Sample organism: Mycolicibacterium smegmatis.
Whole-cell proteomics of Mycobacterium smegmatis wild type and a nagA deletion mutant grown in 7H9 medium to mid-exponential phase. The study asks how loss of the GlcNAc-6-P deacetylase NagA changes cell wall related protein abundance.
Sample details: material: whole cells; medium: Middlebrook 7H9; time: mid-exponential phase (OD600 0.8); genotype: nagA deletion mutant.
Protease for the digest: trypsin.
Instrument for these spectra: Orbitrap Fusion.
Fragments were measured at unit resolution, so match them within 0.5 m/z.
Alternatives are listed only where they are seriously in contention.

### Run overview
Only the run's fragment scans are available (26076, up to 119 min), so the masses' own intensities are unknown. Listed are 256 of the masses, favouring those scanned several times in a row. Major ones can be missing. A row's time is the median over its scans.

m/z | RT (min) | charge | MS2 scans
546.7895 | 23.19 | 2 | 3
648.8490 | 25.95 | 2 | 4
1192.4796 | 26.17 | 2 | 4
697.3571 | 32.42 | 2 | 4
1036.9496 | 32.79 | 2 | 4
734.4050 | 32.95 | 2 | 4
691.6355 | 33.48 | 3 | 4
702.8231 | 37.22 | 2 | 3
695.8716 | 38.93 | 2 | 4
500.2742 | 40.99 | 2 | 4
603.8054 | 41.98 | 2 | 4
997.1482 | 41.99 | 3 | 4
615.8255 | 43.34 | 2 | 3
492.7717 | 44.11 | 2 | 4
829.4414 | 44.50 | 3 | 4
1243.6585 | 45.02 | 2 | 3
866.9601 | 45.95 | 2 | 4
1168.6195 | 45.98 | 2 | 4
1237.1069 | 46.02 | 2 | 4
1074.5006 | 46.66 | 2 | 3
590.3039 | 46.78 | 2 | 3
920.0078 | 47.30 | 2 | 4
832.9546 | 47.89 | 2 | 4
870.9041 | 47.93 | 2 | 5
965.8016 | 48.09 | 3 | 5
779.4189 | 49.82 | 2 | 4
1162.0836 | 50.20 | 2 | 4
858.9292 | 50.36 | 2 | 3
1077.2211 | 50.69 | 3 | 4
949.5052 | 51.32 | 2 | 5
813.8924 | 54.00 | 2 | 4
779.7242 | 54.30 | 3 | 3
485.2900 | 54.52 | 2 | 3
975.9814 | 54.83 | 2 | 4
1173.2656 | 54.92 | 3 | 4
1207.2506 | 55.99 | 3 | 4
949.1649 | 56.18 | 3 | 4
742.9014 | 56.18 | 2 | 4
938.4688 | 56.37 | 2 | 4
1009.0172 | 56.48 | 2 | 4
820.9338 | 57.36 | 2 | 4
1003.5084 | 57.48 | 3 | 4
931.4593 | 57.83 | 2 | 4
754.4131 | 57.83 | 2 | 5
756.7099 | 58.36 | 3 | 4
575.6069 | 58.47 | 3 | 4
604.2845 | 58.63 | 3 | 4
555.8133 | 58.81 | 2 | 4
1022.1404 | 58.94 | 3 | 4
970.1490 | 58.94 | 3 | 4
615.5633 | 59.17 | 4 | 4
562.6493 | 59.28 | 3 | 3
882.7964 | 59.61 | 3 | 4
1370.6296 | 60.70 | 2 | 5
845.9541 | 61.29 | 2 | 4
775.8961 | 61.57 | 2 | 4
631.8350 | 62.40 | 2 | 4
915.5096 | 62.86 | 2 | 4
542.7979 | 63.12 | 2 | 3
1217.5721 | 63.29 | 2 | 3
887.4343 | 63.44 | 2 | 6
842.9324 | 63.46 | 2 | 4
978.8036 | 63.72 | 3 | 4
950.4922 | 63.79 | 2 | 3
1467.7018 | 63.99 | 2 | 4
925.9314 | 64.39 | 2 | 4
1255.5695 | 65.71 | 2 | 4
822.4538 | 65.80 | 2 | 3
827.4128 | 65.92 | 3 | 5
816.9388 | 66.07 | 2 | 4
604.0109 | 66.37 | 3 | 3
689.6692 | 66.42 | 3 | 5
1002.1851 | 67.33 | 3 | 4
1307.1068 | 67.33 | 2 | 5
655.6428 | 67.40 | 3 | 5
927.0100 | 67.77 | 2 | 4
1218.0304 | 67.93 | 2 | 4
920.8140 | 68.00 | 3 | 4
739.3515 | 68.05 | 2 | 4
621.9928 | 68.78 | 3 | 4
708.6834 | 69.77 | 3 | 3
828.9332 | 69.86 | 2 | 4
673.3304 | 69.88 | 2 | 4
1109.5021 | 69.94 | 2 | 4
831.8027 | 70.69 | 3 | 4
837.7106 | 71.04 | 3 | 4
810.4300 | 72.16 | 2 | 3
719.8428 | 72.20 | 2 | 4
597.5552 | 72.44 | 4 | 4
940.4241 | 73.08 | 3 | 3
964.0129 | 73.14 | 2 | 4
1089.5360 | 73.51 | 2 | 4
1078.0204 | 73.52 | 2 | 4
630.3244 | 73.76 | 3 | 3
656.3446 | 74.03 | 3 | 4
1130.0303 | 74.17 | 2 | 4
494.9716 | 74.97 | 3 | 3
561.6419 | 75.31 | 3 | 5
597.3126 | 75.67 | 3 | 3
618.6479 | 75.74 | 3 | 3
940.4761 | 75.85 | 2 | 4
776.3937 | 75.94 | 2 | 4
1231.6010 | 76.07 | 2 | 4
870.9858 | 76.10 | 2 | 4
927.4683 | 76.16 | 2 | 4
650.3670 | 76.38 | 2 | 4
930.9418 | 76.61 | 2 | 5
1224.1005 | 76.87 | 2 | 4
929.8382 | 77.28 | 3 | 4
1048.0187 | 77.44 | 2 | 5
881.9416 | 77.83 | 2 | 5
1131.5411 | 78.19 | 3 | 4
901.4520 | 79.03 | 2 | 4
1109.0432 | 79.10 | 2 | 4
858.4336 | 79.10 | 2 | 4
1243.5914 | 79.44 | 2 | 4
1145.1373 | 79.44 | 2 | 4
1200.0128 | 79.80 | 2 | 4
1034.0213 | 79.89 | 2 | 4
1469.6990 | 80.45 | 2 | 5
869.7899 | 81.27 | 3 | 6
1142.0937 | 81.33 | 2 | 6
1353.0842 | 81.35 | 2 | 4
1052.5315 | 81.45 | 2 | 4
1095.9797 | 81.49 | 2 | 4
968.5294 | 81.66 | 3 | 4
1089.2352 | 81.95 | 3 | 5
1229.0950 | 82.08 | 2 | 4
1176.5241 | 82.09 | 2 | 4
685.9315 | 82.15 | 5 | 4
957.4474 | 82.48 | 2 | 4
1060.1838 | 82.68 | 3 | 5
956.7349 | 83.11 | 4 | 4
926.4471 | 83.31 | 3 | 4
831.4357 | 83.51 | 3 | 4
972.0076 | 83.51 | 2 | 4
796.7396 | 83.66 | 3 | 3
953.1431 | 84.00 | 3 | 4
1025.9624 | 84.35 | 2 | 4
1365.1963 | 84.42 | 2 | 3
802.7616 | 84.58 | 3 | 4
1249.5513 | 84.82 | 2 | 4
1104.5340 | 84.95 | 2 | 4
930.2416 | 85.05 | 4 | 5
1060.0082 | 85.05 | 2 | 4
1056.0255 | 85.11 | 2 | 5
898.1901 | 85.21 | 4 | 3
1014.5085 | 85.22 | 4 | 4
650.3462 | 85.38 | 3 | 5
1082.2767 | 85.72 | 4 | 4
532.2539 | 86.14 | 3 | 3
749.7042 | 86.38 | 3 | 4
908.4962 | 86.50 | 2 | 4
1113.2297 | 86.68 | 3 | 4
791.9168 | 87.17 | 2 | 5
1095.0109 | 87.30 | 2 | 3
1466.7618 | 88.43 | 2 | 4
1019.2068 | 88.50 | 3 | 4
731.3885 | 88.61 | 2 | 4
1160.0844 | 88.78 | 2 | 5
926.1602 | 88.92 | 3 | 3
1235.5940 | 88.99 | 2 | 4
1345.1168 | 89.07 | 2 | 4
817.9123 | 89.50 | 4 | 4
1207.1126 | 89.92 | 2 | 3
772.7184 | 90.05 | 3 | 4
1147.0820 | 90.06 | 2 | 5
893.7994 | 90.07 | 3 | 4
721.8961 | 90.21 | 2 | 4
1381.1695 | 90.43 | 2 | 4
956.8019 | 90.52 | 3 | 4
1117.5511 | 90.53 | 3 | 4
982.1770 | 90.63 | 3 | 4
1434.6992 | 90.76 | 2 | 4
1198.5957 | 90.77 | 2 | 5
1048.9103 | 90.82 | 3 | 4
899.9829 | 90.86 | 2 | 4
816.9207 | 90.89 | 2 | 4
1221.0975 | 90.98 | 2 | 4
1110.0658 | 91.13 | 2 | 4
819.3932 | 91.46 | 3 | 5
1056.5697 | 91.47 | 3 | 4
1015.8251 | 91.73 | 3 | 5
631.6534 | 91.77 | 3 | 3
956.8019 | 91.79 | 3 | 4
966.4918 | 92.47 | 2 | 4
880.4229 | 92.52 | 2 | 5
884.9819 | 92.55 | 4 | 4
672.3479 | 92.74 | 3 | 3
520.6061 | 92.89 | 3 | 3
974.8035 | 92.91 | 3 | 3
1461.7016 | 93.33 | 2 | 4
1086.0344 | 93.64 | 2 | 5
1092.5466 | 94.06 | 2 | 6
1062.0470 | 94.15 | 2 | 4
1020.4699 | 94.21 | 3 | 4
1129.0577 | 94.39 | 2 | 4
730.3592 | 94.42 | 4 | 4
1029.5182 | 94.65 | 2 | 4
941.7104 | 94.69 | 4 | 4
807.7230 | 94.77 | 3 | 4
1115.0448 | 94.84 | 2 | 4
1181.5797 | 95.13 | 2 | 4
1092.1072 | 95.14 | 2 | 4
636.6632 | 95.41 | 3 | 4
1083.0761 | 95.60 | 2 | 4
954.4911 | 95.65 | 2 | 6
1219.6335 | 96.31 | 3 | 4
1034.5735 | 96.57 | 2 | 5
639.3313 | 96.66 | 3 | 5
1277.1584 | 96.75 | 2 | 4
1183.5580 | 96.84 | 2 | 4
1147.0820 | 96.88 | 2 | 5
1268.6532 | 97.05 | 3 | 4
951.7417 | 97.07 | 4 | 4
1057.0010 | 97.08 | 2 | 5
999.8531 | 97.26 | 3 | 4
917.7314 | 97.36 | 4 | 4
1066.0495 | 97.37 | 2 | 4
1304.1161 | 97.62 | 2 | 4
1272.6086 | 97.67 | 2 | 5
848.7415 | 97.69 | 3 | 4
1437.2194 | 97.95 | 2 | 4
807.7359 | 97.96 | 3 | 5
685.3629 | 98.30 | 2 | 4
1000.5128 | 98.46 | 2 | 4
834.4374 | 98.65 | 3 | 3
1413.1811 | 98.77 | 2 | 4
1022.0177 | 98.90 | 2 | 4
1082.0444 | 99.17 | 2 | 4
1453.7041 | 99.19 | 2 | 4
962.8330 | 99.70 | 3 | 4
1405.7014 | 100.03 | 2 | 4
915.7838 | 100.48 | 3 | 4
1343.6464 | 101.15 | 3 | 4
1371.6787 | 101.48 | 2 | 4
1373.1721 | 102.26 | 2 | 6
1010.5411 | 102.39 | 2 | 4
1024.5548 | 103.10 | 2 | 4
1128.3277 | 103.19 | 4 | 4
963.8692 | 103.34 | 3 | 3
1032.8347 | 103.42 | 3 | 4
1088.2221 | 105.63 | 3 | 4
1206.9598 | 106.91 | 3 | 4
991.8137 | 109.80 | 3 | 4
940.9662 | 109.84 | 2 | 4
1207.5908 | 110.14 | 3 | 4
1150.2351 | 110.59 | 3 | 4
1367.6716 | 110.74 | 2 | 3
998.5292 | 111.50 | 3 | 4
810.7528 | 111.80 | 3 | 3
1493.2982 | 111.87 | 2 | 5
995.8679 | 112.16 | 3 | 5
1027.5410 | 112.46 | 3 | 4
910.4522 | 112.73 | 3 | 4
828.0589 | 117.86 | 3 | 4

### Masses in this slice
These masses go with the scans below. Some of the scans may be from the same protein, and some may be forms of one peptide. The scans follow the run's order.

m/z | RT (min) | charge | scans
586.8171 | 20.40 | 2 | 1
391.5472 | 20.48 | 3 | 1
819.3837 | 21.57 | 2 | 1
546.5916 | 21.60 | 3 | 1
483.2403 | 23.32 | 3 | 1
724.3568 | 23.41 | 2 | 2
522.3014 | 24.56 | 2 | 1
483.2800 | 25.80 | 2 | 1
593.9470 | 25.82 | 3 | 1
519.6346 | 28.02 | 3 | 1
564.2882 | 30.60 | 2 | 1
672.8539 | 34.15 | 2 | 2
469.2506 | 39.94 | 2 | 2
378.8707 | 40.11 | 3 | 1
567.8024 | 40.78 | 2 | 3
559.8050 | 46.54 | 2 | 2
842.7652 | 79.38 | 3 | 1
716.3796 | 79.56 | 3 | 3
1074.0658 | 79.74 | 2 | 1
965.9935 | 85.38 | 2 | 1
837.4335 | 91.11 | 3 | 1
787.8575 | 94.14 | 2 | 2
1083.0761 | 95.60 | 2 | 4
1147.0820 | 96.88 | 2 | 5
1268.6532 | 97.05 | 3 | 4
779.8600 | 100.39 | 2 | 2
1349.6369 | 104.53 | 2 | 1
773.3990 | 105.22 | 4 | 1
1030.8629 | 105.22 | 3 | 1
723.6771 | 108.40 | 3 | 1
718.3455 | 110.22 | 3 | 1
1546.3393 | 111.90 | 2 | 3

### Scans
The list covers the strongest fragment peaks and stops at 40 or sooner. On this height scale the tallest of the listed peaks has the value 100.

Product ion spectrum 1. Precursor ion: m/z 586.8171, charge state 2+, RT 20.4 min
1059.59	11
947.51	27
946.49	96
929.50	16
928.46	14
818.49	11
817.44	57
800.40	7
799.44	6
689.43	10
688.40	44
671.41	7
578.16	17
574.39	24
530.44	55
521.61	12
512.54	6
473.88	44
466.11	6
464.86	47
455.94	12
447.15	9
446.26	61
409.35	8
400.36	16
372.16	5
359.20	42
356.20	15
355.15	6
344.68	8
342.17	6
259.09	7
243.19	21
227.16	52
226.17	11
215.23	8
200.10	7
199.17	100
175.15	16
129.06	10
Peaks accounted for:
- y1 +R, 175.15
- y3 +PS, 359.20
- y4 +S, 446.26
- y5 +K, 574.39
- y6 +N, 688.40
- y6++, 344.68
- y7 +E, 817.44
- y7++, 409.35
- y8 +E, 946.49
- y8++, 473.88
- y9 +L, 1059.59
- y9++, 530.44
- b2 +LL, 227.16
- b3 +E, 356.20
- y3-NH3, 342.17
- y6-NH3, 671.41
- y7-H2O, 799.44
- y7-NH3, 800.40
- y7-H2O++, 400.36
- y8-H2O, 928.46
- y8-NH3, 929.50
- y8-H2O++, 464.86
- a2, 199.17
- precursor-H2O++, 578.16
- y4 iso1, 447.15
- y6 iso1, 689.43
- y7 iso1, 818.49
- y8 iso1, 947.51
Possible sequences:
1) LLEENKSPSR, 0.99
From: Isocitrate dehydrogenase [NADP] (MSMEG_1654, A0QSZ3)

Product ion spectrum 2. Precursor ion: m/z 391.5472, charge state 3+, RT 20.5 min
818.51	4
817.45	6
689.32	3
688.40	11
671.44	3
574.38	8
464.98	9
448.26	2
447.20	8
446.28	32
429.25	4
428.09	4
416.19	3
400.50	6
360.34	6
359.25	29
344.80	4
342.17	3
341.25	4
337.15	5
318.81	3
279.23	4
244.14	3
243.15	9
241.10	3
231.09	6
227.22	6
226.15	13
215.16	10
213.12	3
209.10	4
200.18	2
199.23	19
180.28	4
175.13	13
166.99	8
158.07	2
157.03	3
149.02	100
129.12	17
Same neutral mass as scan 1, in a different charge state and at about the same time. Recurring here: that scan's y1, y3, y4, y5, y6, y6++ and y7.
Peaks accounted for:
- y1 +R, 175.13
- y3 +PS, 359.25
- y3++, 180.28
- y4 +S, 446.28
- y5 +K, 574.38
- y6 +N, 688.40
- y6++, 344.80
- y7 +E, 817.45
- b4++, 243.15
- y3-H2O, 341.25
- y8-H2O++, 464.98
- b2-H2O, 209.10
- a2, 199.23
- y3 iso1, 360.34
- y4 iso1, 447.20
- y6 iso1, 689.32
- y7 iso1, 818.51
Possible sequences:
1) LLEENKSPSR, 0.99
From: Isocitrate dehydrogenase [NADP] (MSMEG_1654, A0QSZ3)

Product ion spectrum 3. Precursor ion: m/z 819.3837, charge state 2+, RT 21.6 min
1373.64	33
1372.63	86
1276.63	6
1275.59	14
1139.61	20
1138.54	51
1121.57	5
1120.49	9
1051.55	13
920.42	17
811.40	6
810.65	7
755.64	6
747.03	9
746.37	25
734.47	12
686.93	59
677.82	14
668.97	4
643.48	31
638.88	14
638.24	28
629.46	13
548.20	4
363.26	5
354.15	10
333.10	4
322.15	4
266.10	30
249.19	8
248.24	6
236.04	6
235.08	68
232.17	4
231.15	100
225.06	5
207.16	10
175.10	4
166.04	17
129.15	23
Peaks accounted for:
- y1 +R, 175.10
- y3 +AS, 333.10
- y5 +SQ, 548.20
- y6 +W, 734.47
- y8 +GE, 920.42
- y9 +M, 1051.55
- y10 +S, 1138.54
- y11 +H, 1275.59
- y11++, 638.24
- y12 +P, 1372.63
- y12++, 686.93
- y13++ +H, 755.64
- b2 +KH, 266.10
- b3 +P, 363.26
- y10-H2O, 1120.49
- y11-H2O++, 629.46
- y12-H2O++, 677.82
- y13-H2O++, 746.37
- b2-H2O, 248.24
- b2-NH3, 249.19
- precursor-H2O++, 810.65
- y10 iso1, 1139.61
- y11 iso1, 1276.63
- y12 iso1, 1373.64
Possible sequences:
1) KHPHSMGEWSQASR, 0.99
From: Isocitrate dehydrogenase [NADP] (MSMEG_1654, A0QSZ3)

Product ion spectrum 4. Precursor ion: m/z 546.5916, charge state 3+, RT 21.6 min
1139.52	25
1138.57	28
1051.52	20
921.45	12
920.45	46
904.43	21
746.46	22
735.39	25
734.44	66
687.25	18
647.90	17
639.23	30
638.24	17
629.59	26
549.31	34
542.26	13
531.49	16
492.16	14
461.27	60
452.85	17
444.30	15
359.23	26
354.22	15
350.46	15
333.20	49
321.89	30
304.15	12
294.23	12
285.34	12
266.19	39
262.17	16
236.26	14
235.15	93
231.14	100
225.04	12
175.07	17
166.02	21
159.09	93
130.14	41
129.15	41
Same neutral mass as scan 3, in a different charge state and at about the same time. Shared peaks include that scan's y1, y3, y6, y8, y9, y10, y11++ and y12++.
Peaks accounted for:
- y1 +R, 175.07
- y2 +S, 262.17
- y3 +A, 333.20
- y4 +Q, 461.27
- y4++, 231.14
- y6 +WS, 734.44
- y8 +GE, 920.45
- y9 +M, 1051.52
- y10 +S, 1138.57
- y11++ +H, 638.24
- y12++ +P, 687.25
- b2 +KH, 266.19
- b5++ +PHS, 294.23
- b8 +MGE, 904.43
- b8++, 452.85
- y13-H2O++, 746.46
- Imm-W, 159.09
- y6 iso1, 735.39
- y8 iso1, 921.45
- y10 iso1, 1139.52
Possible sequences:
1) KHPHSMGEWSQASR, 0.99
From: Isocitrate dehydrogenase [NADP] (MSMEG_1654, A0QSZ3)

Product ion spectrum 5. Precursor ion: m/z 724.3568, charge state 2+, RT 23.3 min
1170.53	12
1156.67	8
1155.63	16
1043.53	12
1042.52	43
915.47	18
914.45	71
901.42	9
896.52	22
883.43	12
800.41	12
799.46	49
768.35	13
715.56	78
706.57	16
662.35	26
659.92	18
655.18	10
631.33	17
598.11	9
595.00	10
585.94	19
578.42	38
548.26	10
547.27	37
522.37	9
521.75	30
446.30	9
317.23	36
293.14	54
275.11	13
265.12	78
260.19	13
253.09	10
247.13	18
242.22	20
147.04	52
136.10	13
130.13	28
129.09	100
Peaks accounted for:
- y1 +K, 147.04
- y2 +L, 260.19
- y3 +G, 317.23
- y4 +E, 446.30
- y5 +T, 547.27
- y6 +D, 662.35
- y7 +H, 799.46
- y8 +D, 914.45
- y9 +K, 1042.52
- y9++, 521.75
- y10 +L, 1155.63
- y10++, 578.42
- y11++ +Y, 659.92
- b2 +EY, 293.14
- b7, 901.42
- b10++ +TEG, 595.00
- y1-H2O, 129.09
- y2-H2O, 242.22
- y8-H2O, 896.52
- b2-H2O, 275.11
- b5-H2O, 631.33
- b6-H2O, 768.35
- b7-H2O, 883.43
- b10-H2O, 1170.53
- a2, 265.12
- precursor-H2O++, 715.56
- Imm-Y, 136.10
- y5 iso1, 548.26
- y7 iso1, 800.41
- y8 iso1, 915.47
- y9 iso1, 1043.53
- y10 iso1, 1156.67
Possible sequences:
1) EYLKDHDTEGLK, 0.99
From: Isocitrate dehydrogenase [NADP] (MSMEG_1654, A0QSZ3)

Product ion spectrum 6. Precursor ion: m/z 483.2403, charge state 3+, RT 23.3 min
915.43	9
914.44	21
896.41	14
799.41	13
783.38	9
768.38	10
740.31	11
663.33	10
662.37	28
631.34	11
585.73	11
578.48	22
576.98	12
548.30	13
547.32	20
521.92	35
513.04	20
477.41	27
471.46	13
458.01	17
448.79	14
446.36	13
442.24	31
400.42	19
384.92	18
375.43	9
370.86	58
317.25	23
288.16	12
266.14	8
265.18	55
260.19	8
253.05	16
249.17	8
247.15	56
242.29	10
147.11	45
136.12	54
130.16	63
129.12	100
The same neutral mass as scan 5, in a different charge state and at about the same time. Recurring here: that scan's y3, y4, y5, y6, y7, y8, y9++ and y10++.
Peaks accounted for:
- y1 +K, 147.11
- y2 +L, 260.19
- y3 +G, 317.25
- y4 +E, 446.36
- y5 +T, 547.32
- y6 +D, 662.37
- y7 +H, 799.41
- y7++, 400.42
- y8 +D, 914.44
- y8++, 458.01
- y9++ +K, 521.92
- y10++ +L, 578.48
- y1-H2O, 129.12
- y2-H2O, 242.29
- y8-H2O, 896.41
- y8-H2O++, 448.79
- b5-H2O, 631.34
- b6-H2O, 768.38
- b6-H2O++, 384.92
- b7-H2O++, 442.24
- b10-H2O++, 585.73
- a2, 265.18
- precursor-H2O+++, 477.41
- Imm-Y, 136.12
- y6 iso1, 663.33
- y8 iso1, 915.43
Possible sequences:
1) EYLKDHDTEGLK, 0.99
From: Isocitrate dehydrogenase [NADP] (MSMEG_1654, A0QSZ3)

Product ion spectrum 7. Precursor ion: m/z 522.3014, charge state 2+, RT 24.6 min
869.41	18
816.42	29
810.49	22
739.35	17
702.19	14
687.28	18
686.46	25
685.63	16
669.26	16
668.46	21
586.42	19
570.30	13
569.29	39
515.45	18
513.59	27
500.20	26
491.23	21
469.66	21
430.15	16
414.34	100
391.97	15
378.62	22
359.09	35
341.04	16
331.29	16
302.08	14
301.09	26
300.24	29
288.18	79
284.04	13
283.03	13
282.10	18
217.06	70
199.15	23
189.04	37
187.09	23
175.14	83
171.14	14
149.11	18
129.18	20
Peaks accounted for:
- y1 +R, 175.14
- y2 +R, 331.29
- y4 +AL, 515.45
- y5 +A, 586.42
- y8++ +AAV, 414.34
- b2 +SE, 217.06
- b3 +A, 288.18
- b4 +A, 359.09
- b9, 869.41
- y6-NH3, 668.46
- y8-NH3, 810.49
- b2-H2O, 199.15
- a2, 189.04
- precursor-H2O++, 513.59
Possible sequences:
1) SEAAVAALRR, 0.99
From: SalK (MSMEG_3253, A0QXC6)

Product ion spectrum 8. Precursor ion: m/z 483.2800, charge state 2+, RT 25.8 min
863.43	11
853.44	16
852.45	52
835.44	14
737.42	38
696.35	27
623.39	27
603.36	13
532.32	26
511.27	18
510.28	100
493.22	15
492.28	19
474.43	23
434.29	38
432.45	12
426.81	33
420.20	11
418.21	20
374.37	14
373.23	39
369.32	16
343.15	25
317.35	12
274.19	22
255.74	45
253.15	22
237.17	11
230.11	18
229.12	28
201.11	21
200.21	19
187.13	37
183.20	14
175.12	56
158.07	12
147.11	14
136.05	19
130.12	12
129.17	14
Peaks accounted for:
- y1 +R, 175.12
- y2 +V, 274.19
- y3 +V, 373.23
- y4 +H, 510.28
- y4++, 255.74
- y5 +I, 623.39
- y6 +N, 737.42
- y6++, 369.32
- y7 +D, 852.45
- y7++, 426.81
- b2 +ID, 229.12
- b3 +N, 343.15
- y1-NH3, 158.07
- y4-H2O, 492.28
- y7-NH3, 835.44
- a2, 201.11
- precursor-H2O++, 474.43
- y3 iso1, 374.37
- y4 iso1, 511.27
- y7 iso1, 853.44
Possible sequences:
1) IDNIHVVR, 0.99
From: Cyclic pyranopterin monophosphate synthase (moaC, A0R448)

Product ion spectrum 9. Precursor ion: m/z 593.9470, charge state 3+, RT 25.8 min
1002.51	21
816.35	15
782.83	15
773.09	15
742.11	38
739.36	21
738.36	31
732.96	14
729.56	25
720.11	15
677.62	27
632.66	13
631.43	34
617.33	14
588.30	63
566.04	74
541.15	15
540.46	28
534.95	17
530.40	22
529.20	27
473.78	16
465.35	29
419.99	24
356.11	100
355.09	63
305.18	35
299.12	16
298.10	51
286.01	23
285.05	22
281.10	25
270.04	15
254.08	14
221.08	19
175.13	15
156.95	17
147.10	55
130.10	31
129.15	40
Peaks accounted for:
- y1 +K, 147.10
- y3 +SA, 305.18
- y4 +D, 419.99
- y12++, 677.62
- y13++ +E, 742.11
- b2 +C[Carbamidomethyl]H, 298.10
- b5 +EHR, 720.11
- b9++, 566.04
- b10++ +M, 631.43
- b12++ +VD, 738.36
- y1-H2O, 129.15
- y13-H2O++, 732.96
- b12-H2O++, 729.56
- b13-H2O++, 773.09
- a2, 270.04
- precursor-H2O+++, 588.30
Possible sequences:
1) C[Carbamidomethyl]HEHRPELAMVDSAK, 0.99
From: Isocitrate dehydrogenase [NADP] (MSMEG_1654, A0QSZ3)

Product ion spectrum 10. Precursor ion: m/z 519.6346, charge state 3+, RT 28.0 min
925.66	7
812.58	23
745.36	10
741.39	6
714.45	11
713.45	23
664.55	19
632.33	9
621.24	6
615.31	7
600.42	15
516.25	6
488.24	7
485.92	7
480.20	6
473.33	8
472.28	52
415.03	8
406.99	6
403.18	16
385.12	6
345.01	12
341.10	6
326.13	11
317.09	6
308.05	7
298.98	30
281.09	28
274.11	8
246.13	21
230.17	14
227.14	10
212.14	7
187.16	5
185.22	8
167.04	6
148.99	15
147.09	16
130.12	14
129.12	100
Peaks accounted for:
- y1 +K, 147.09
- y2 +V, 246.13
- y4 +PE, 472.28
- y5 +K, 600.42
- y6 +L, 713.45
- y7 +V, 812.58
- y7++, 406.99
- y8 +I, 925.66
- y12++, 664.55
- y13+++ +K, 485.92
- b2 +TK, 230.17
- b3 +S, 317.09
- b6 +GEE, 632.33
- b7 +I, 745.36
- y1-H2O, 129.12
- b2-H2O, 212.14
- b6-NH3, 615.31
- y4 iso1, 473.33
- y6 iso1, 714.45
Possible sequences:
1) TKSGEEIVLKPEVK, 0.99
From: Isocitrate dehydrogenase [NADP] (MSMEG_1654, A0QSZ3)

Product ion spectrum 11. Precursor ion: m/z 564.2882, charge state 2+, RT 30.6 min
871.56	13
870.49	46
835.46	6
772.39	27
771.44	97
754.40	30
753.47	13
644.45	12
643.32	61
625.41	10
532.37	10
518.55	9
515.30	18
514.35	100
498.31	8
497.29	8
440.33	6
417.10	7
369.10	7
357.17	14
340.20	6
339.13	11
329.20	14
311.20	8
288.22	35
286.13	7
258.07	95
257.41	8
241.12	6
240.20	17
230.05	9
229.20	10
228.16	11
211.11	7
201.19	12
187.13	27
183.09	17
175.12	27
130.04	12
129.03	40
Peaks accounted for:
- y7, 771.44
- y8 +V, 870.49
- b2 +RT, 258.07
- b3 +V, 357.17
- b2-H2O, 240.20
- b3-H2O, 339.13
- b8-NH3, 835.46
- a1, 129.03
- a3, 329.20
- y7 iso1, 772.39
- y8 iso1, 871.56
Possible sequences:
1) RTVSTYSGEK, 0.60
From: 3-dehydroquinate dehydratase (aroQ, A0QVD1), if the peptide is right

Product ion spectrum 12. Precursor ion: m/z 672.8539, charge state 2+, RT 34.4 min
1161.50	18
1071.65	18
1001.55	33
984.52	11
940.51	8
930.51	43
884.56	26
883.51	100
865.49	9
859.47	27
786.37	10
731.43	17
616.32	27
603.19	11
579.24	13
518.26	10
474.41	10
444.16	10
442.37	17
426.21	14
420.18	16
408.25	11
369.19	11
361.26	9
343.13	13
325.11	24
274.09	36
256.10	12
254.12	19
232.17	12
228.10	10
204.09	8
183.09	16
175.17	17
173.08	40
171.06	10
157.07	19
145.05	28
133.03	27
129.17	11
Peaks accounted for:
- y4, 420.18
- y6 +PV, 616.32
- y8 +IG, 786.37
- y9 +P, 883.51
- y9++, 442.37
- y10 +T, 984.52
- y11 +S, 1071.65
- b2 +TA, 173.08
- b3 +T, 274.09
- b4 +S, 361.26
- y1-H2O, 129.17
- y9-H2O, 865.49
- b3-H2O, 256.10
- b4-H2O, 343.13
- b5-H2O, 444.16
- a2, 145.05
- y9 iso1, 884.56
Possible sequences:
1) TATSTPIGPVDASK, 0.99
From: Agmatinase (MSMEI_4349, I7GDH8)

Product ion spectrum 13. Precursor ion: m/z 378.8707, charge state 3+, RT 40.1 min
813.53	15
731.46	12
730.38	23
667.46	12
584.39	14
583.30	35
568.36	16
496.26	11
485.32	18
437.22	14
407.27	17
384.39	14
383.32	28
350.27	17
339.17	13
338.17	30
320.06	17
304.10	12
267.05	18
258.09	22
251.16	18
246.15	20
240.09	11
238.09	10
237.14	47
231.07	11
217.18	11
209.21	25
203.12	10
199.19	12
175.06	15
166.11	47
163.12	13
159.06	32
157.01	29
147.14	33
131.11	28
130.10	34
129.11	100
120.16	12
Peaks accounted for:
- y1 +K, 147.14
- y2 +V, 246.15
- y3 +H, 383.32
- y4 +L, 496.26
- y5 +S, 583.30
- y6 +F, 730.38
- b2 +TG, 159.06
- b3 +V, 258.09
- b6++ +M[Oxidation]FS, 320.06
- y1-H2O, 129.11
- b3-H2O, 240.09
- Imm-F, 120.16
- y5 iso1, 584.39
- y6 iso1, 731.46
Possible sequences:
1) TGVM[Oxidation]FSLHVK, 0.99
From: Isocitrate dehydrogenase [NADP] (MSMEG_1654, A0QSZ3)

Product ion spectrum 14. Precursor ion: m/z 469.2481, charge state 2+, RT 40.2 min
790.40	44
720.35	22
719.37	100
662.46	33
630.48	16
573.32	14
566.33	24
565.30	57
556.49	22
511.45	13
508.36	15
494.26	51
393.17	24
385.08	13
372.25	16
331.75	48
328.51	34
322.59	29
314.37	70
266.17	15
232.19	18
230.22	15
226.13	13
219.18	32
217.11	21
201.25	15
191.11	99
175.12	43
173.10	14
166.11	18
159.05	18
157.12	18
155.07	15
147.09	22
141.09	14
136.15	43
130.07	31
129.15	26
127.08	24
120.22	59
Peaks accounted for:
- y1 +R, 175.12
- y3 +FA, 393.17
- y4 +T, 494.26
- y5 +A, 565.30
- y6 +P, 662.46
- y6++, 331.75
- y7 +G, 719.37
- y8 +A, 790.40
- b2 +FA, 219.18
- y1-H2O, 157.12
- a2, 191.11
- y5 iso1, 566.33
- y7 iso1, 720.35
Possible sequences:
1) FAGPATFAR, 0.99
From: Agmatinase (MSMEI_4349, I7GDH8)

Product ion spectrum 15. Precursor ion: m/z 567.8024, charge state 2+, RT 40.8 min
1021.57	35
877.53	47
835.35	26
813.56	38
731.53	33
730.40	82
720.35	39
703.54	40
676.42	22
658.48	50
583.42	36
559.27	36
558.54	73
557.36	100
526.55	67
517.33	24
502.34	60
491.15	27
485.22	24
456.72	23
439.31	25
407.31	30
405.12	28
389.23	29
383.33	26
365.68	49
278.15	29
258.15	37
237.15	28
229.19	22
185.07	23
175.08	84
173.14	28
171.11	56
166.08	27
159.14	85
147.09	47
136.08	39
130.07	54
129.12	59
Same neutral mass as scan 13, in a different charge state. The peaks in common include scan 13's b2, b3, y1, y3, y5 and y6.
Peaks accounted for:
- y1 +K, 147.09
- y3 +HV, 383.33
- y5 +SL, 583.42
- y6 +F, 730.40
- y6++, 365.68
- y7 +M[Oxidation], 877.53
- y7++, 439.31
- y9++ +GV, 517.33
- b2 +TG, 159.14
- b3 +V, 258.15
- b4 +M[Oxidation], 405.12
- y1-H2O, 129.12
- y2-NH3, 229.19
- y6 iso1, 731.53
Possible sequences:
1) TGVM[Oxidation]FSLHVK, 0.99
From: Isocitrate dehydrogenase [NADP] (MSMEG_1654, A0QSZ3)

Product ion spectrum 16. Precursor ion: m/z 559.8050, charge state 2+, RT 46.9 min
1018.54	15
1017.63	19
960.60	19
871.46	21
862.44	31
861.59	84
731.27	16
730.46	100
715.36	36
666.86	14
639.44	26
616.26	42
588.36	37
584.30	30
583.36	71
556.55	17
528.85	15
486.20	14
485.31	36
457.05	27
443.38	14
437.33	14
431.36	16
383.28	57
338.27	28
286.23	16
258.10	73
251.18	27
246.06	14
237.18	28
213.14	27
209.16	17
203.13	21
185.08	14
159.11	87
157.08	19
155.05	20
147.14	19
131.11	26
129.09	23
Compared with scan 15, this peptide measures about 15.99 Da lighter. The peaks in common include scan 15's b2, b3, y1, y3, y5 and y6. Moved by the same mass, divided by the ion's charge: scan 15's y7 to 861.59, y7++ to 431.36.
Peaks accounted for:
- y1 +K, 147.14
- y2 +V, 246.06
- y3 +H, 383.28
- y5 +SL, 583.36
- y6 +F, 730.46
- y7 +M, 861.59
- y7++, 431.36
- y8 +V, 960.60
- y9 +G, 1017.63
- b2 +TG, 159.11
- b3 +V, 258.10
- b8++, 437.33
- y1-H2O, 129.09
- a2, 131.11
- y5 iso1, 584.30
- y6 iso1, 731.27
- y7 iso1, 862.44
- y9 iso1, 1018.54
Possible sequences:
1) TGVMFSLHVK, 0.99
From: Isocitrate dehydrogenase [NADP] (MSMEG_1654, A0QSZ3)

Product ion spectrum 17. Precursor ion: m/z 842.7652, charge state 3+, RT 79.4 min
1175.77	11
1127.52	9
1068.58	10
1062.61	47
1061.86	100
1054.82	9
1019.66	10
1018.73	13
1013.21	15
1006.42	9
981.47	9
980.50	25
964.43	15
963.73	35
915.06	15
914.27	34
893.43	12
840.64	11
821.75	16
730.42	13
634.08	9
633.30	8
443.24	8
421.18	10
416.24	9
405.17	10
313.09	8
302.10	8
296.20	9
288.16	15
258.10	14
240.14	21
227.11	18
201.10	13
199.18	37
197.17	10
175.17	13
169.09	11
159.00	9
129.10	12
Peaks accounted for:
- y1 +R, 175.17
- y2 +L, 288.16
- y10++, 633.30
- y13++ +WLD, 840.64
- y14++ +F, 914.27
- y15++ +V, 963.73
- y16++ +V, 1013.21
- y17++ +P, 1061.86
- b2 +LS, 201.10
- b3 +G, 258.10
- b4 +M[Oxidation], 405.17
- b17++, 1006.42
- b3-H2O, 240.14
- Imm-W, 159.00
Possible sequences:
1) LSGM[Oxidation]PVVFWLDTERPHEVELR, 0.99
From: Isocitrate dehydrogenase [NADP] (MSMEG_1654, A0QSZ3)

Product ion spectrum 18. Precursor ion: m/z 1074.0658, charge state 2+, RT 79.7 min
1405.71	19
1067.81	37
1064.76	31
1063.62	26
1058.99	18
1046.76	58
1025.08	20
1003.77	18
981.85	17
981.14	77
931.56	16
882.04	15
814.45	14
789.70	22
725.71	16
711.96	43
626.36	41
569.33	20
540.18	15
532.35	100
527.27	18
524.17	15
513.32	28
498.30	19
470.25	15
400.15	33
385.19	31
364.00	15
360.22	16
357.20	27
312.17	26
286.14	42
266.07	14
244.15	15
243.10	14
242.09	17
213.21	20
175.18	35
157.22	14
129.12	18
Peaks accounted for:
- y1 +R, 175.18
- y4 +PGA, 400.15
- y10, 1063.62
- y10++, 532.35
- y13++ +PFD, 711.96
- y17++, 882.04
- y18++ +V, 931.56
- y19++ +V, 981.14
- b3 +ADV, 286.14
- b4 +V, 385.19
- b5 +I, 498.30
- b6 +A, 569.33
- b7 +G, 626.36
- y13-NH3, 1405.71
- a4, 357.20
- a5, 470.25
- precursor-H2O++, 1064.76
Possible sequences:
1) ADVVIAGVPFDTGVSYRPGAR, 0.99
From: Agmatinase (MSMEI_4349, I7GDH8)

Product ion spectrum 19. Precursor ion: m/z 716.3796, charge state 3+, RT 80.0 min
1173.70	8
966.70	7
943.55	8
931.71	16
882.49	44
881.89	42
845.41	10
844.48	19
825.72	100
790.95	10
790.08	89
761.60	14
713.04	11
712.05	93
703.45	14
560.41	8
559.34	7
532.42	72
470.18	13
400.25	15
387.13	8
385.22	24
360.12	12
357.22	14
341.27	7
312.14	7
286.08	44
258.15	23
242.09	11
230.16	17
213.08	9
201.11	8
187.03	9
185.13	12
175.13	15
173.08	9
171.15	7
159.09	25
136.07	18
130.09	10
The same neutral mass as scan 18, at another charge and at about the same time. Recurring here: that scan's b3, b4, y1, y4, y10++, y13++, y17++ and y18++.
Peaks accounted for:
- y1 +R, 175.13
- y4 +PGA, 400.25
- y6++ +YR, 360.12
- y10++, 532.42
- y13++ +PFD, 712.05
- y14++ +V, 761.60
- y15++ +G, 790.08
- y16++ +A, 825.72
- y17++ +I, 881.89
- y18++ +V, 931.71
- b2 +AD, 187.03
- b3 +V, 286.08
- b4 +V, 385.22
- a2, 159.09
- a3, 258.15
- a4, 357.22
- Imm-Y, 136.07
Possible sequences:
1) ADVVIAGVPFDTGVSYRPGAR, 0.99
From: Agmatinase (MSMEI_4349, I7GDH8)

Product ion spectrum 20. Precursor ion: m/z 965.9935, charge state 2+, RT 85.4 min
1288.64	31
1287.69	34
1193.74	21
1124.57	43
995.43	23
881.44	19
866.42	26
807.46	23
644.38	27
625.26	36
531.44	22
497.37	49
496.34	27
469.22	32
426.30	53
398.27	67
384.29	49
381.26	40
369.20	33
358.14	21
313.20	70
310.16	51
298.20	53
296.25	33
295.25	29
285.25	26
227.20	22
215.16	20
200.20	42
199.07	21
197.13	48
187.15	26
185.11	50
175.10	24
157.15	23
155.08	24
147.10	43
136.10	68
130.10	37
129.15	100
Peaks accounted for:
- y1 +K, 147.10
- y2 +Y, 310.16
- y3 +A, 381.26
- y4 +D, 496.34
- y5 +E, 625.26
- y7 +QI, 866.42
- y8 +E, 995.43
- y9 +E, 1124.57
- y10 +Y, 1287.69
- b2 +KA, 200.20
- b3 +L, 313.20
- b4 +I, 426.30
- b5 +A, 497.37
- b6 +F, 644.38
- b7 +Y, 807.46
- b10 +EEQ, 1193.74
- y1-H2O, 129.15
- b3-H2O, 295.25
- b3-NH3, 296.25
- a3, 285.25
- a4, 398.27
- Imm-Y, 136.10
- y10 iso1, 1288.64
Possible sequences:
1) KALIAFYEEQIEDAYK, 0.99
From: Isocitrate dehydrogenase [NADP] (MSMEG_1654, A0QSZ3)

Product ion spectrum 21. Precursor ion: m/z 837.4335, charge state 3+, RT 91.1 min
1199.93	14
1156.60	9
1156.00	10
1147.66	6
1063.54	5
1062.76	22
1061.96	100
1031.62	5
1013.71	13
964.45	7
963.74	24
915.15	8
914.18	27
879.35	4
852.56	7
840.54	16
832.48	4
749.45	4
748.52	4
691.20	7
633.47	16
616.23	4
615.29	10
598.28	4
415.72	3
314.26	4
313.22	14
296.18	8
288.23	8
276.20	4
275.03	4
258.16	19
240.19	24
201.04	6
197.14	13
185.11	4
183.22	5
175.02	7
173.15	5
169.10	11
Against scan 17, this peptide measures about 16.00 Da lighter. Recurring here: scan 17's b3, y1, y2, y10++, y13++, y14++, y15++ and y17++.
Peaks accounted for:
- y1 +R, 175.02
- y2 +L, 288.23
- y7, 879.35
- y10++ +TER, 633.47
- y11++ +D, 691.20
- y13++ +WL, 840.54
- y14++ +F, 914.18
- y15++ +V, 963.74
- y17++ +PV, 1061.96
- y19++ +GM, 1156.00
- b2 +LS, 201.04
- b3 +G, 258.16
- b2-H2O, 183.22
- b3-H2O, 240.19
- a2, 173.15
Possible sequences:
1) LSGMPVVFWLDTERPHEVELR, 0.99
From: Isocitrate dehydrogenase [NADP] (MSMEG_1654, A0QSZ3)

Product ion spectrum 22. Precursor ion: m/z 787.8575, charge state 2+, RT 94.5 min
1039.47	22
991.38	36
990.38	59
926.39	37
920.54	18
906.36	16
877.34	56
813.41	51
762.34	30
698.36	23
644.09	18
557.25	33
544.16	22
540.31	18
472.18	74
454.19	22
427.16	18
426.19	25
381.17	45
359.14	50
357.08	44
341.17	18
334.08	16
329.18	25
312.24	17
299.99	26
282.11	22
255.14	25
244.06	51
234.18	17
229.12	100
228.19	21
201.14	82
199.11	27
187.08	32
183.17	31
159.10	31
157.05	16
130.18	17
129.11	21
Peaks accounted for:
- y2 +SK, 234.18
- y3 +M[Oxidation], 381.17
- y4 +Y, 544.16
- y6 +SM, 762.34
- y7 +D, 877.34
- y8 +I, 990.38
- b2 +LD, 229.12
- b4 +AG, 357.08
- b5 +D, 472.18
- b7 +II, 698.36
- b8 +D, 813.41
- y1-H2O, 129.11
- b3-H2O, 282.11
- b5-H2O, 454.19
- a2, 201.14
- a4, 329.18
- a6, 557.25
- y8 iso1, 991.38
Possible sequences:
1) LDAGDIIDSMYM[Oxidation]SK, 0.98
From: Isocitrate dehydrogenase [NADP] (MSMEG_1654, A0QSZ3)

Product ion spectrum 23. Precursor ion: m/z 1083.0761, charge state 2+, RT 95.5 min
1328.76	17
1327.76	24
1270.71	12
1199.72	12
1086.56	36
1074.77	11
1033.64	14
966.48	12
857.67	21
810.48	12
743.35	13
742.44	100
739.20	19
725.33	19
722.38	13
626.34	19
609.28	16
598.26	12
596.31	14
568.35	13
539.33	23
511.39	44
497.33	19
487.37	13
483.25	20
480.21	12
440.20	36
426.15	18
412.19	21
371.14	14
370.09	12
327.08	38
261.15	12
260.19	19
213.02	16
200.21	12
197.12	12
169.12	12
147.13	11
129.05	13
Peaks accounted for:
- y1 +K, 147.13
- y2 +I, 260.19
- y4 +NI, 487.37
- y7 +PSA, 742.44
- y8 +D, 857.67
- y10 +TQ, 1086.56
- y11 +L, 1199.72
- y12 +A, 1270.71
- y13 +G, 1327.76
- y20++, 1033.64
- b2 +VP, 197.12
- b4 +DN, 426.15
- b5 +L, 539.33
- b6 +G, 596.31
- b7 +E, 725.33
- b10 +LGA, 966.48
- y1-H2O, 129.05
- a2, 169.12
- a6, 568.35
- a8, 810.48
- y7 iso1, 743.35
- y13 iso1, 1328.76
Possible sequences:
1) VPDNLGELGALTQDPSANIIK, 0.99
From: Isocitrate dehydrogenase [NADP] (MSMEG_1654, A0QSZ3)

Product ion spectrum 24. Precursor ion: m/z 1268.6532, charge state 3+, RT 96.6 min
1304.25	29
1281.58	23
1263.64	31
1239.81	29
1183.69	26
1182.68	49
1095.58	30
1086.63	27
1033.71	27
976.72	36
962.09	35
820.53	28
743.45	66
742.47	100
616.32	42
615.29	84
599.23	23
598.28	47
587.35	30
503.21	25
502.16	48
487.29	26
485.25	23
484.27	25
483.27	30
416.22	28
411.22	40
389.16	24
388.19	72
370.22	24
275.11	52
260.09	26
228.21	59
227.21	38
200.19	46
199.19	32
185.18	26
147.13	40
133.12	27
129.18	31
Against scan 23, this peptide measures about 1638.80 Da heavier. The peaks in common include scan 23's y1, y2, y4, y7, y10 and y20++.
Peaks accounted for:
- y1 +K, 147.13
- y2 +I, 260.09
- y4 +NI, 487.29
- y7 +PSA, 742.47
- y10 +TQD, 1086.63
- y20++, 1033.71
- b2 +IL, 227.21
- b14++, 820.53
- b21++, 1182.68
- y1-H2O, 129.18
- a2, 199.19
Possible sequences:
1) ILAEFGDHLTEEQRVPDNLGELGALTQDPSANIIK, 0.90
From: Isocitrate dehydrogenase [NADP] (MSMEG_1654, A0QSZ3)

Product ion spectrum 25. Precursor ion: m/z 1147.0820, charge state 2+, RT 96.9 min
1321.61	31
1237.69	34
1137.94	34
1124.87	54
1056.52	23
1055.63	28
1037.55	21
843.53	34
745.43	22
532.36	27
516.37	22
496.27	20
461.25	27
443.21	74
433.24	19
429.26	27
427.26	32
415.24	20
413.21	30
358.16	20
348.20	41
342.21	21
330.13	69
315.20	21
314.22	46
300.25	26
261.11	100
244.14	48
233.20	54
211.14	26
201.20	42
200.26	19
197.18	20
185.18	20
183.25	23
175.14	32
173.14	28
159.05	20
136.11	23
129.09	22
Peaks accounted for:
- y2 +PK, 244.14
- y3 +A, 315.20
- y6 +GGS, 516.37
- y9 +TGA, 745.43
- y11 +YE, 1037.55
- y15, 1321.61
- b2 +M[Oxidation]L, 261.11
- b3 +S, 348.20
- b4 +I, 461.25
- y1-H2O, 129.09
- b3-H2O, 330.13
- b4-H2O, 443.21
- a2, 233.20
- a4, 433.24
- a5, 532.36
- precursor-H2O++, 1137.94
- Imm-Y, 136.11
Possible sequences:
1) M[Oxidation]LSIVPLMAGGGLYETGAGGSAPK, 0.90
From: Isocitrate dehydrogenase [NADP] (MSMEG_1654, A0QSZ3)

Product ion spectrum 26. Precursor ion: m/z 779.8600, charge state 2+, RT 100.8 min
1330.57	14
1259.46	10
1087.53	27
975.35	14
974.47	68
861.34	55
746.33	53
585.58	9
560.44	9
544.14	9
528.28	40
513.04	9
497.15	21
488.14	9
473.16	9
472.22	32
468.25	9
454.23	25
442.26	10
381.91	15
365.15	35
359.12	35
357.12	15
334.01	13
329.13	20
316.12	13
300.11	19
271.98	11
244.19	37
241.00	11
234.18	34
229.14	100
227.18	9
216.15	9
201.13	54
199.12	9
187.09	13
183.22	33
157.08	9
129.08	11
Compared with scan 22, the neutral mass is about 15.99 Da lighter. Recurring here: scan 22's b2, b4, b5 and y2. Moved by the same mass: that scan's y3 to 365.15, y4 to 528.28, y6 to 746.33, y7 to 861.34, y8 to 974.47.
Peaks accounted for:
- y2 +SK, 234.18
- y3 +M, 365.15
- y4 +Y, 528.28
- y6 +SM, 746.33
- y7 +D, 861.34
- y8 +I, 974.47
- y9 +I, 1087.53
- y9++, 544.14
- y11 +GD, 1259.46
- y12 +A, 1330.57
- b2 +LD, 229.14
- b3 +A, 300.11
- b4 +G, 357.12
- b5 +D, 472.22
- y1-H2O, 129.08
- y2-H2O, 216.15
- b5-H2O, 454.23
- a2, 201.13
- a4, 329.13
- b5 iso1, 473.16
- y8 iso1, 975.35
Possible sequences:
1) LDAGDIIDSMYMSK, 0.99
From: Isocitrate dehydrogenase [NADP] (MSMEG_1654, A0QSZ3)

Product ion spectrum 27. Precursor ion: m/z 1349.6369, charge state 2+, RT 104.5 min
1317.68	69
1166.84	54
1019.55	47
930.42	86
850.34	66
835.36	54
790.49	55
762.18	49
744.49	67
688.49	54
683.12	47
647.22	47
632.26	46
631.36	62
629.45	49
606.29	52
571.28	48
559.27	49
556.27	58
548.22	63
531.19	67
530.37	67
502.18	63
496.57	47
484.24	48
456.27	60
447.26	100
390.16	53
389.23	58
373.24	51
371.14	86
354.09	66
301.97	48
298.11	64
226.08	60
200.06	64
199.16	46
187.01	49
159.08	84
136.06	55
Peaks accounted for:
- y4, 447.26
- y5 +T, 548.22
- y7 +NK, 790.49
- b2 +WD, 301.97
- b3 +S, 389.23
- b4 +L, 502.18
- b5 +G, 559.27
- b6 +E, 688.49
- b7 +F, 835.36
- b9 +LA, 1019.55
- b3-H2O, 371.14
- b4-H2O, 484.24
- b8-H2O, 930.42
Possible sequences:
1) WDSLGEFLALGASLEDM[Oxidation]GNKTGNEK, 0.90
From: Isocitrate dehydrogenase [NADP] (MSMEG_1654, A0QSZ3)

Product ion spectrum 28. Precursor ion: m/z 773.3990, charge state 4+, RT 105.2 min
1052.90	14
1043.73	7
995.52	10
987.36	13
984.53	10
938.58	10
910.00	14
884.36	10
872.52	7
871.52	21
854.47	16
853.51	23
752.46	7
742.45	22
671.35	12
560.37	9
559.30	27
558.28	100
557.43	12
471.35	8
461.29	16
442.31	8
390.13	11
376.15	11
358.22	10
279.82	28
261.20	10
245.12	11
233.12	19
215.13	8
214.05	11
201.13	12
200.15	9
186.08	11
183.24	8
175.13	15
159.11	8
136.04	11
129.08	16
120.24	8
Peaks accounted for:
- y1 +R, 175.13
- y3 +SQ, 390.13
- y4 +A, 461.29
- y5 +P, 558.28
- y5++, 279.82
- y6 +L, 671.35
- y7 +A, 742.45
- y8 +E, 871.52
- y9 +I, 984.53
- y13++, 752.46
- y16++ +LSD, 910.00
- y17++ +G, 938.58
- y18++ +N, 995.52
- y19++ +N, 1052.90
- b2 +LF, 261.20
- b3 +D, 376.15
- y19-H2O++, 1043.73
- b3-H2O, 358.22
- a2, 233.12
- y15++ or y8-H2O, 853.51
- Imm-F, 120.24
- Imm-Y, 136.04
- y5 iso1, 559.30
- y8 iso1, 872.52
Possible sequences:
1) LFDELGVNVNNGLSDLYDKIEALPASQR, 0.99
From: Isocitrate dehydrogenase [NADP] (MSMEG_1654, A0QSZ3)

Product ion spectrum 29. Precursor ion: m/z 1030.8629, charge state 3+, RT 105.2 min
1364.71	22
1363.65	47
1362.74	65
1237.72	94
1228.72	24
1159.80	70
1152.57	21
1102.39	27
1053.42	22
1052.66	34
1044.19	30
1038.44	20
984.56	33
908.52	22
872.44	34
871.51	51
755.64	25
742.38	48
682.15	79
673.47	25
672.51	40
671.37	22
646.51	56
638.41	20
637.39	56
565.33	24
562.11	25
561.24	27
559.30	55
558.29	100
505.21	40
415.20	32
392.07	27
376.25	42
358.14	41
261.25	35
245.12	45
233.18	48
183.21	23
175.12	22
Same neutral mass as scan 28, in a different charge state and at about the same time. The peaks in common include that scan's b3, y1, y5, y6, y7, y8, y9 and y19++.
Peaks accounted for:
- y1 +R, 175.12
- y5, 558.29
- y6 +L, 671.37
- y7 +A, 742.38
- y8 +E, 871.51
- y9 +I, 984.56
- y19++, 1052.66
- y20++ +V, 1102.39
- b2 +LF, 261.25
- b3 +D, 376.25
- b4 +E, 505.21
- b3-H2O, 358.14
- a2, 233.18
- y8 iso1, 872.44
Possible sequences:
1) LFDELGVNVNNGLSDLYDKIEALPASQR, 0.90
From: Isocitrate dehydrogenase [NADP] (MSMEG_1654, A0QSZ3)

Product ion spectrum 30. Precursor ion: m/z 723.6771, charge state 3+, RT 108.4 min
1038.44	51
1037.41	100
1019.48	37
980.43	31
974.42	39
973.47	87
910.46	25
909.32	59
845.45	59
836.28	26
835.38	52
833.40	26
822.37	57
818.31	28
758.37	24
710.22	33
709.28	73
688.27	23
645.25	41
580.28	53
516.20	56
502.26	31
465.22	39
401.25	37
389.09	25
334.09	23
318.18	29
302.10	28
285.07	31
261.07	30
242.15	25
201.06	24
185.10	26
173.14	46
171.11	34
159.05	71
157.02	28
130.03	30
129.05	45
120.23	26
Against scan 27, this peptide measures about 529.25 Da lighter. The peaks in common include scan 27's b2, b3, b4, b6, b7 and b9. Shifted by that mass: that scan's y7 to 261.07 (y2 here).
Peaks accounted for:
- y2 +NK, 261.07
- y3 +G, 318.18
- y4 +M[Oxidation], 465.22
- y5 +D, 580.28
- y6 +E, 709.28
- y7 +L, 822.37
- y8 +S, 909.32
- y9 +A, 980.43
- y10 +G, 1037.41
- b2 +WD, 302.10
- b3 +S, 389.09
- b4 +L, 502.26
- b6 +GE, 688.27
- b7 +F, 835.38
- b9 +LA, 1019.48
- y1-H2O, 129.05
- b7-NH3, 818.31
- Imm-F, 120.23
- Imm-W, 159.05
- y6 iso1, 710.22
- b7 iso1, 836.28
- y8 iso1, 910.46
- y10 iso1, 1038.44
Possible sequences:
1) WDSLGEFLALGASLEDM[Oxidation]GNK, 0.99
From: Isocitrate dehydrogenase [NADP] (MSMEG_1654, A0QSZ3)

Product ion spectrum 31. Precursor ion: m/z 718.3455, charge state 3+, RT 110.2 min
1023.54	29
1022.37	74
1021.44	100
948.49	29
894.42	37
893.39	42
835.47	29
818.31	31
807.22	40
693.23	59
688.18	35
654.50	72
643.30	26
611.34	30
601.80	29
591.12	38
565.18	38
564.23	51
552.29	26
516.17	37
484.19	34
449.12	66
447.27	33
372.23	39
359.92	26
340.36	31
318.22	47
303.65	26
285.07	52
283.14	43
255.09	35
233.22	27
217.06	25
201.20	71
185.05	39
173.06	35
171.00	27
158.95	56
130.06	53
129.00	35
Compared with scan 30, the neutral mass is about 15.99 Da lighter. Shared peaks include that scan's b6, b7 and y3. Shifted by that mass: that scan's y4 to 449.12, y5 to 564.23, y6 to 693.23, y8 to 893.39, y10 to 1021.44.
Peaks accounted for:
- y3 +GNK, 318.22
- y4 +M, 449.12
- y5 +D, 564.23
- y6 +E, 693.23
- y8 +SL, 893.39
- y8++, 447.27
- y10 +GA, 1021.44
- b6, 688.18
- b7 +F, 835.47
- b8 +L, 948.49
- b4-H2O, 484.19
- Imm-W, 158.95
- y10 iso1, 1022.37
Possible sequences:
1) WDSLGEFLALGASLEDMGNK, 0.90
From: Isocitrate dehydrogenase [NADP] (MSMEG_1654, A0QSZ3)

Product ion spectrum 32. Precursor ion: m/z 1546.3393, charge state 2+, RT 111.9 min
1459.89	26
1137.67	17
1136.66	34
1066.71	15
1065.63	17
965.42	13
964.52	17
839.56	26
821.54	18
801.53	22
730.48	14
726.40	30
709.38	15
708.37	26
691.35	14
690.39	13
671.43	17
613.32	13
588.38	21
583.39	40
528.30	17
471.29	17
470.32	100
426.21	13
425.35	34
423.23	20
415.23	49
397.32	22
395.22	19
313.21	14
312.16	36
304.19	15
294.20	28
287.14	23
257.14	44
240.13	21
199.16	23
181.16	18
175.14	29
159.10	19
Peaks accounted for:
- y1 +R, 175.14
- y4 +PVV, 470.32
- y5 +L, 583.39
- y6 +F, 730.48
- y7 +A, 801.53
- y8 +Y, 964.52
- y9 +T, 1065.63
- y10 +A, 1136.66
- y13 +PLL, 1459.89
- b2 +SA, 159.10
- b3 +Q, 287.14
- b4 +Q, 415.23
- b6 +PT, 613.32
- b7 +I, 726.40
- b8 +I, 839.56
- y2-NH3, 257.14
- b4-H2O, 397.32
- b7-H2O, 708.37
- b8-H2O or y15-H2O++, 821.54
- y4 iso1, 471.29
- y8 iso1, 965.42
- y10 iso1, 1137.67
Possible sequences:
1) SAQQPTIIYTLTDEAPLLATYAFLPVVR, 0.99
From: Isocitrate dehydrogenase [NADP] (MSMEG_1654, A0QSZ3)

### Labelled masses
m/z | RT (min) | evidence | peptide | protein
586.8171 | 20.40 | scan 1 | LLEENKSPSR | Isocitrate dehydrogenase [NADP] (A0QSZ3)
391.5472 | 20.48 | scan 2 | LLEENKSPSR | Isocitrate dehydrogenase [NADP] (A0QSZ3)
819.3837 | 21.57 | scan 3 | KHPHSMGEWSQASR | Isocitrate dehydrogenase [NADP] (A0QSZ3)
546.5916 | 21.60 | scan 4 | KHPHSMGEWSQASR | Isocitrate dehydrogenase [NADP] (A0QSZ3)
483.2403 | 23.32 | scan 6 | EYLKDHDTEGLK | Isocitrate dehydrogenase [NADP] (A0QSZ3)
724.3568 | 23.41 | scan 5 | EYLKDHDTEGLK | Isocitrate dehydrogenase [NADP] (A0QSZ3)
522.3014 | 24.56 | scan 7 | SEAAVAALRR | SalK (A0QXC6)
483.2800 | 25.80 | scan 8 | IDNIHVVR | moaC
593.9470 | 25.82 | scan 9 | C[Carbamidomethyl]HEHRPELAMVDSAK | Isocitrate dehydrogenase [NADP] (A0QSZ3)
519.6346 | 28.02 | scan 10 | TKSGEEIVLKPEVK | Isocitrate dehydrogenase [NADP] (A0QSZ3)
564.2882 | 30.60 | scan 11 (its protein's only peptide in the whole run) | RTVSTYSGEK (uncertain) | aroQ, if the peptide is right (rests on one peptide)
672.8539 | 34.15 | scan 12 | TATSTPIGPVDASK | Agmatinase (I7GDH8)
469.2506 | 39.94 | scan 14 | FAGPATFAR | Agmatinase (I7GDH8)
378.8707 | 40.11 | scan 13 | TGVM[Oxidation]FSLHVK | Isocitrate dehydrogenase [NADP] (A0QSZ3)
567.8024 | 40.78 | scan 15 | TGVM[Oxidation]FSLHVK | Isocitrate dehydrogenase [NADP] (A0QSZ3)
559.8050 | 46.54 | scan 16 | TGVMFSLHVK | Isocitrate dehydrogenase [NADP] (A0QSZ3)
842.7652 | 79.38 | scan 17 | LSGM[Oxidation]PVVFWLDTERPHEVELR | Isocitrate dehydrogenase [NADP] (A0QSZ3)
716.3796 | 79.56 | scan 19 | ADVVIAGVPFDTGVSYRPGAR | Agmatinase (I7GDH8)
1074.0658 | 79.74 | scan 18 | ADVVIAGVPFDTGVSYRPGAR | Agmatinase (I7GDH8)
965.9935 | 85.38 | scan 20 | KALIAFYEEQIEDAYK | Isocitrate dehydrogenase [NADP] (A0QSZ3)
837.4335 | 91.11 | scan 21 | LSGMPVVFWLDTERPHEVELR | Isocitrate dehydrogenase [NADP] (A0QSZ3)
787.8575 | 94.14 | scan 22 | LDAGDIIDSMYM[Oxidation]SK | Isocitrate dehydrogenase [NADP] (A0QSZ3)
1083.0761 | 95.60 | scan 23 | VPDNLGELGALTQDPSANIIK | Isocitrate dehydrogenase [NADP] (A0QSZ3)
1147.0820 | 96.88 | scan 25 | M[Oxidation]LSIVPLMAGGGLYETGAGGSAPK | Isocitrate dehydrogenase [NADP] (A0QSZ3)
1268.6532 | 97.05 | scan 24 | ILAEFGDHLTEEQRVPDNLGELGALTQDPSANIIK | Isocitrate dehydrogenase [NADP] (A0QSZ3)
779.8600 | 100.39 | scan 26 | LDAGDIIDSMYMSK | Isocitrate dehydrogenase [NADP] (A0QSZ3)
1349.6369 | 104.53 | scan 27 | WDSLGEFLALGASLEDM[Oxidation]GNKTGNEK | Isocitrate dehydrogenase [NADP] (A0QSZ3)
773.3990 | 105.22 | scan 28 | LFDELGVNVNNGLSDLYDKIEALPASQR | Isocitrate dehydrogenase [NADP] (A0QSZ3)
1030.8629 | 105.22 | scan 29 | LFDELGVNVNNGLSDLYDKIEALPASQR | Isocitrate dehydrogenase [NADP] (A0QSZ3)
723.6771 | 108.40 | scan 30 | WDSLGEFLALGASLEDM[Oxidation]GNK | Isocitrate dehydrogenase [NADP] (A0QSZ3)
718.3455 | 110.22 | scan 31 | WDSLGEFLALGASLEDMGNK | Isocitrate dehydrogenase [NADP] (A0QSZ3)
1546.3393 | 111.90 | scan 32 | SAQQPTIIYTLTDEAPLLATYAFLPVVR | Isocitrate dehydrogenase [NADP] (A0QSZ3)

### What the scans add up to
- Scans 1, 2, 3, 4, 5, 6, 9, 10, 13, 15, 16, 17, 20, 21, 22, 23, 24, 25, 26, 27, 28, 29, 30, 31 and 32: 16 peptides of Isocitrate dehydrogenase [NADP] (MSMEG_1654, A0QSZ3). These scans cover residues 2-29, 50-84, 159-172, 204-257, 287-314, 324-338, 482-502, 507-518, 568-591, 604-628 and 643-652 of its 743 residues.
- Scans 12, 14, 18 and 19: 3 peptides of Agmatinase (MSMEI_4349, I7GDH8). These scans cover residues 2-15, 19-27 and 37-57 of its 319 residues.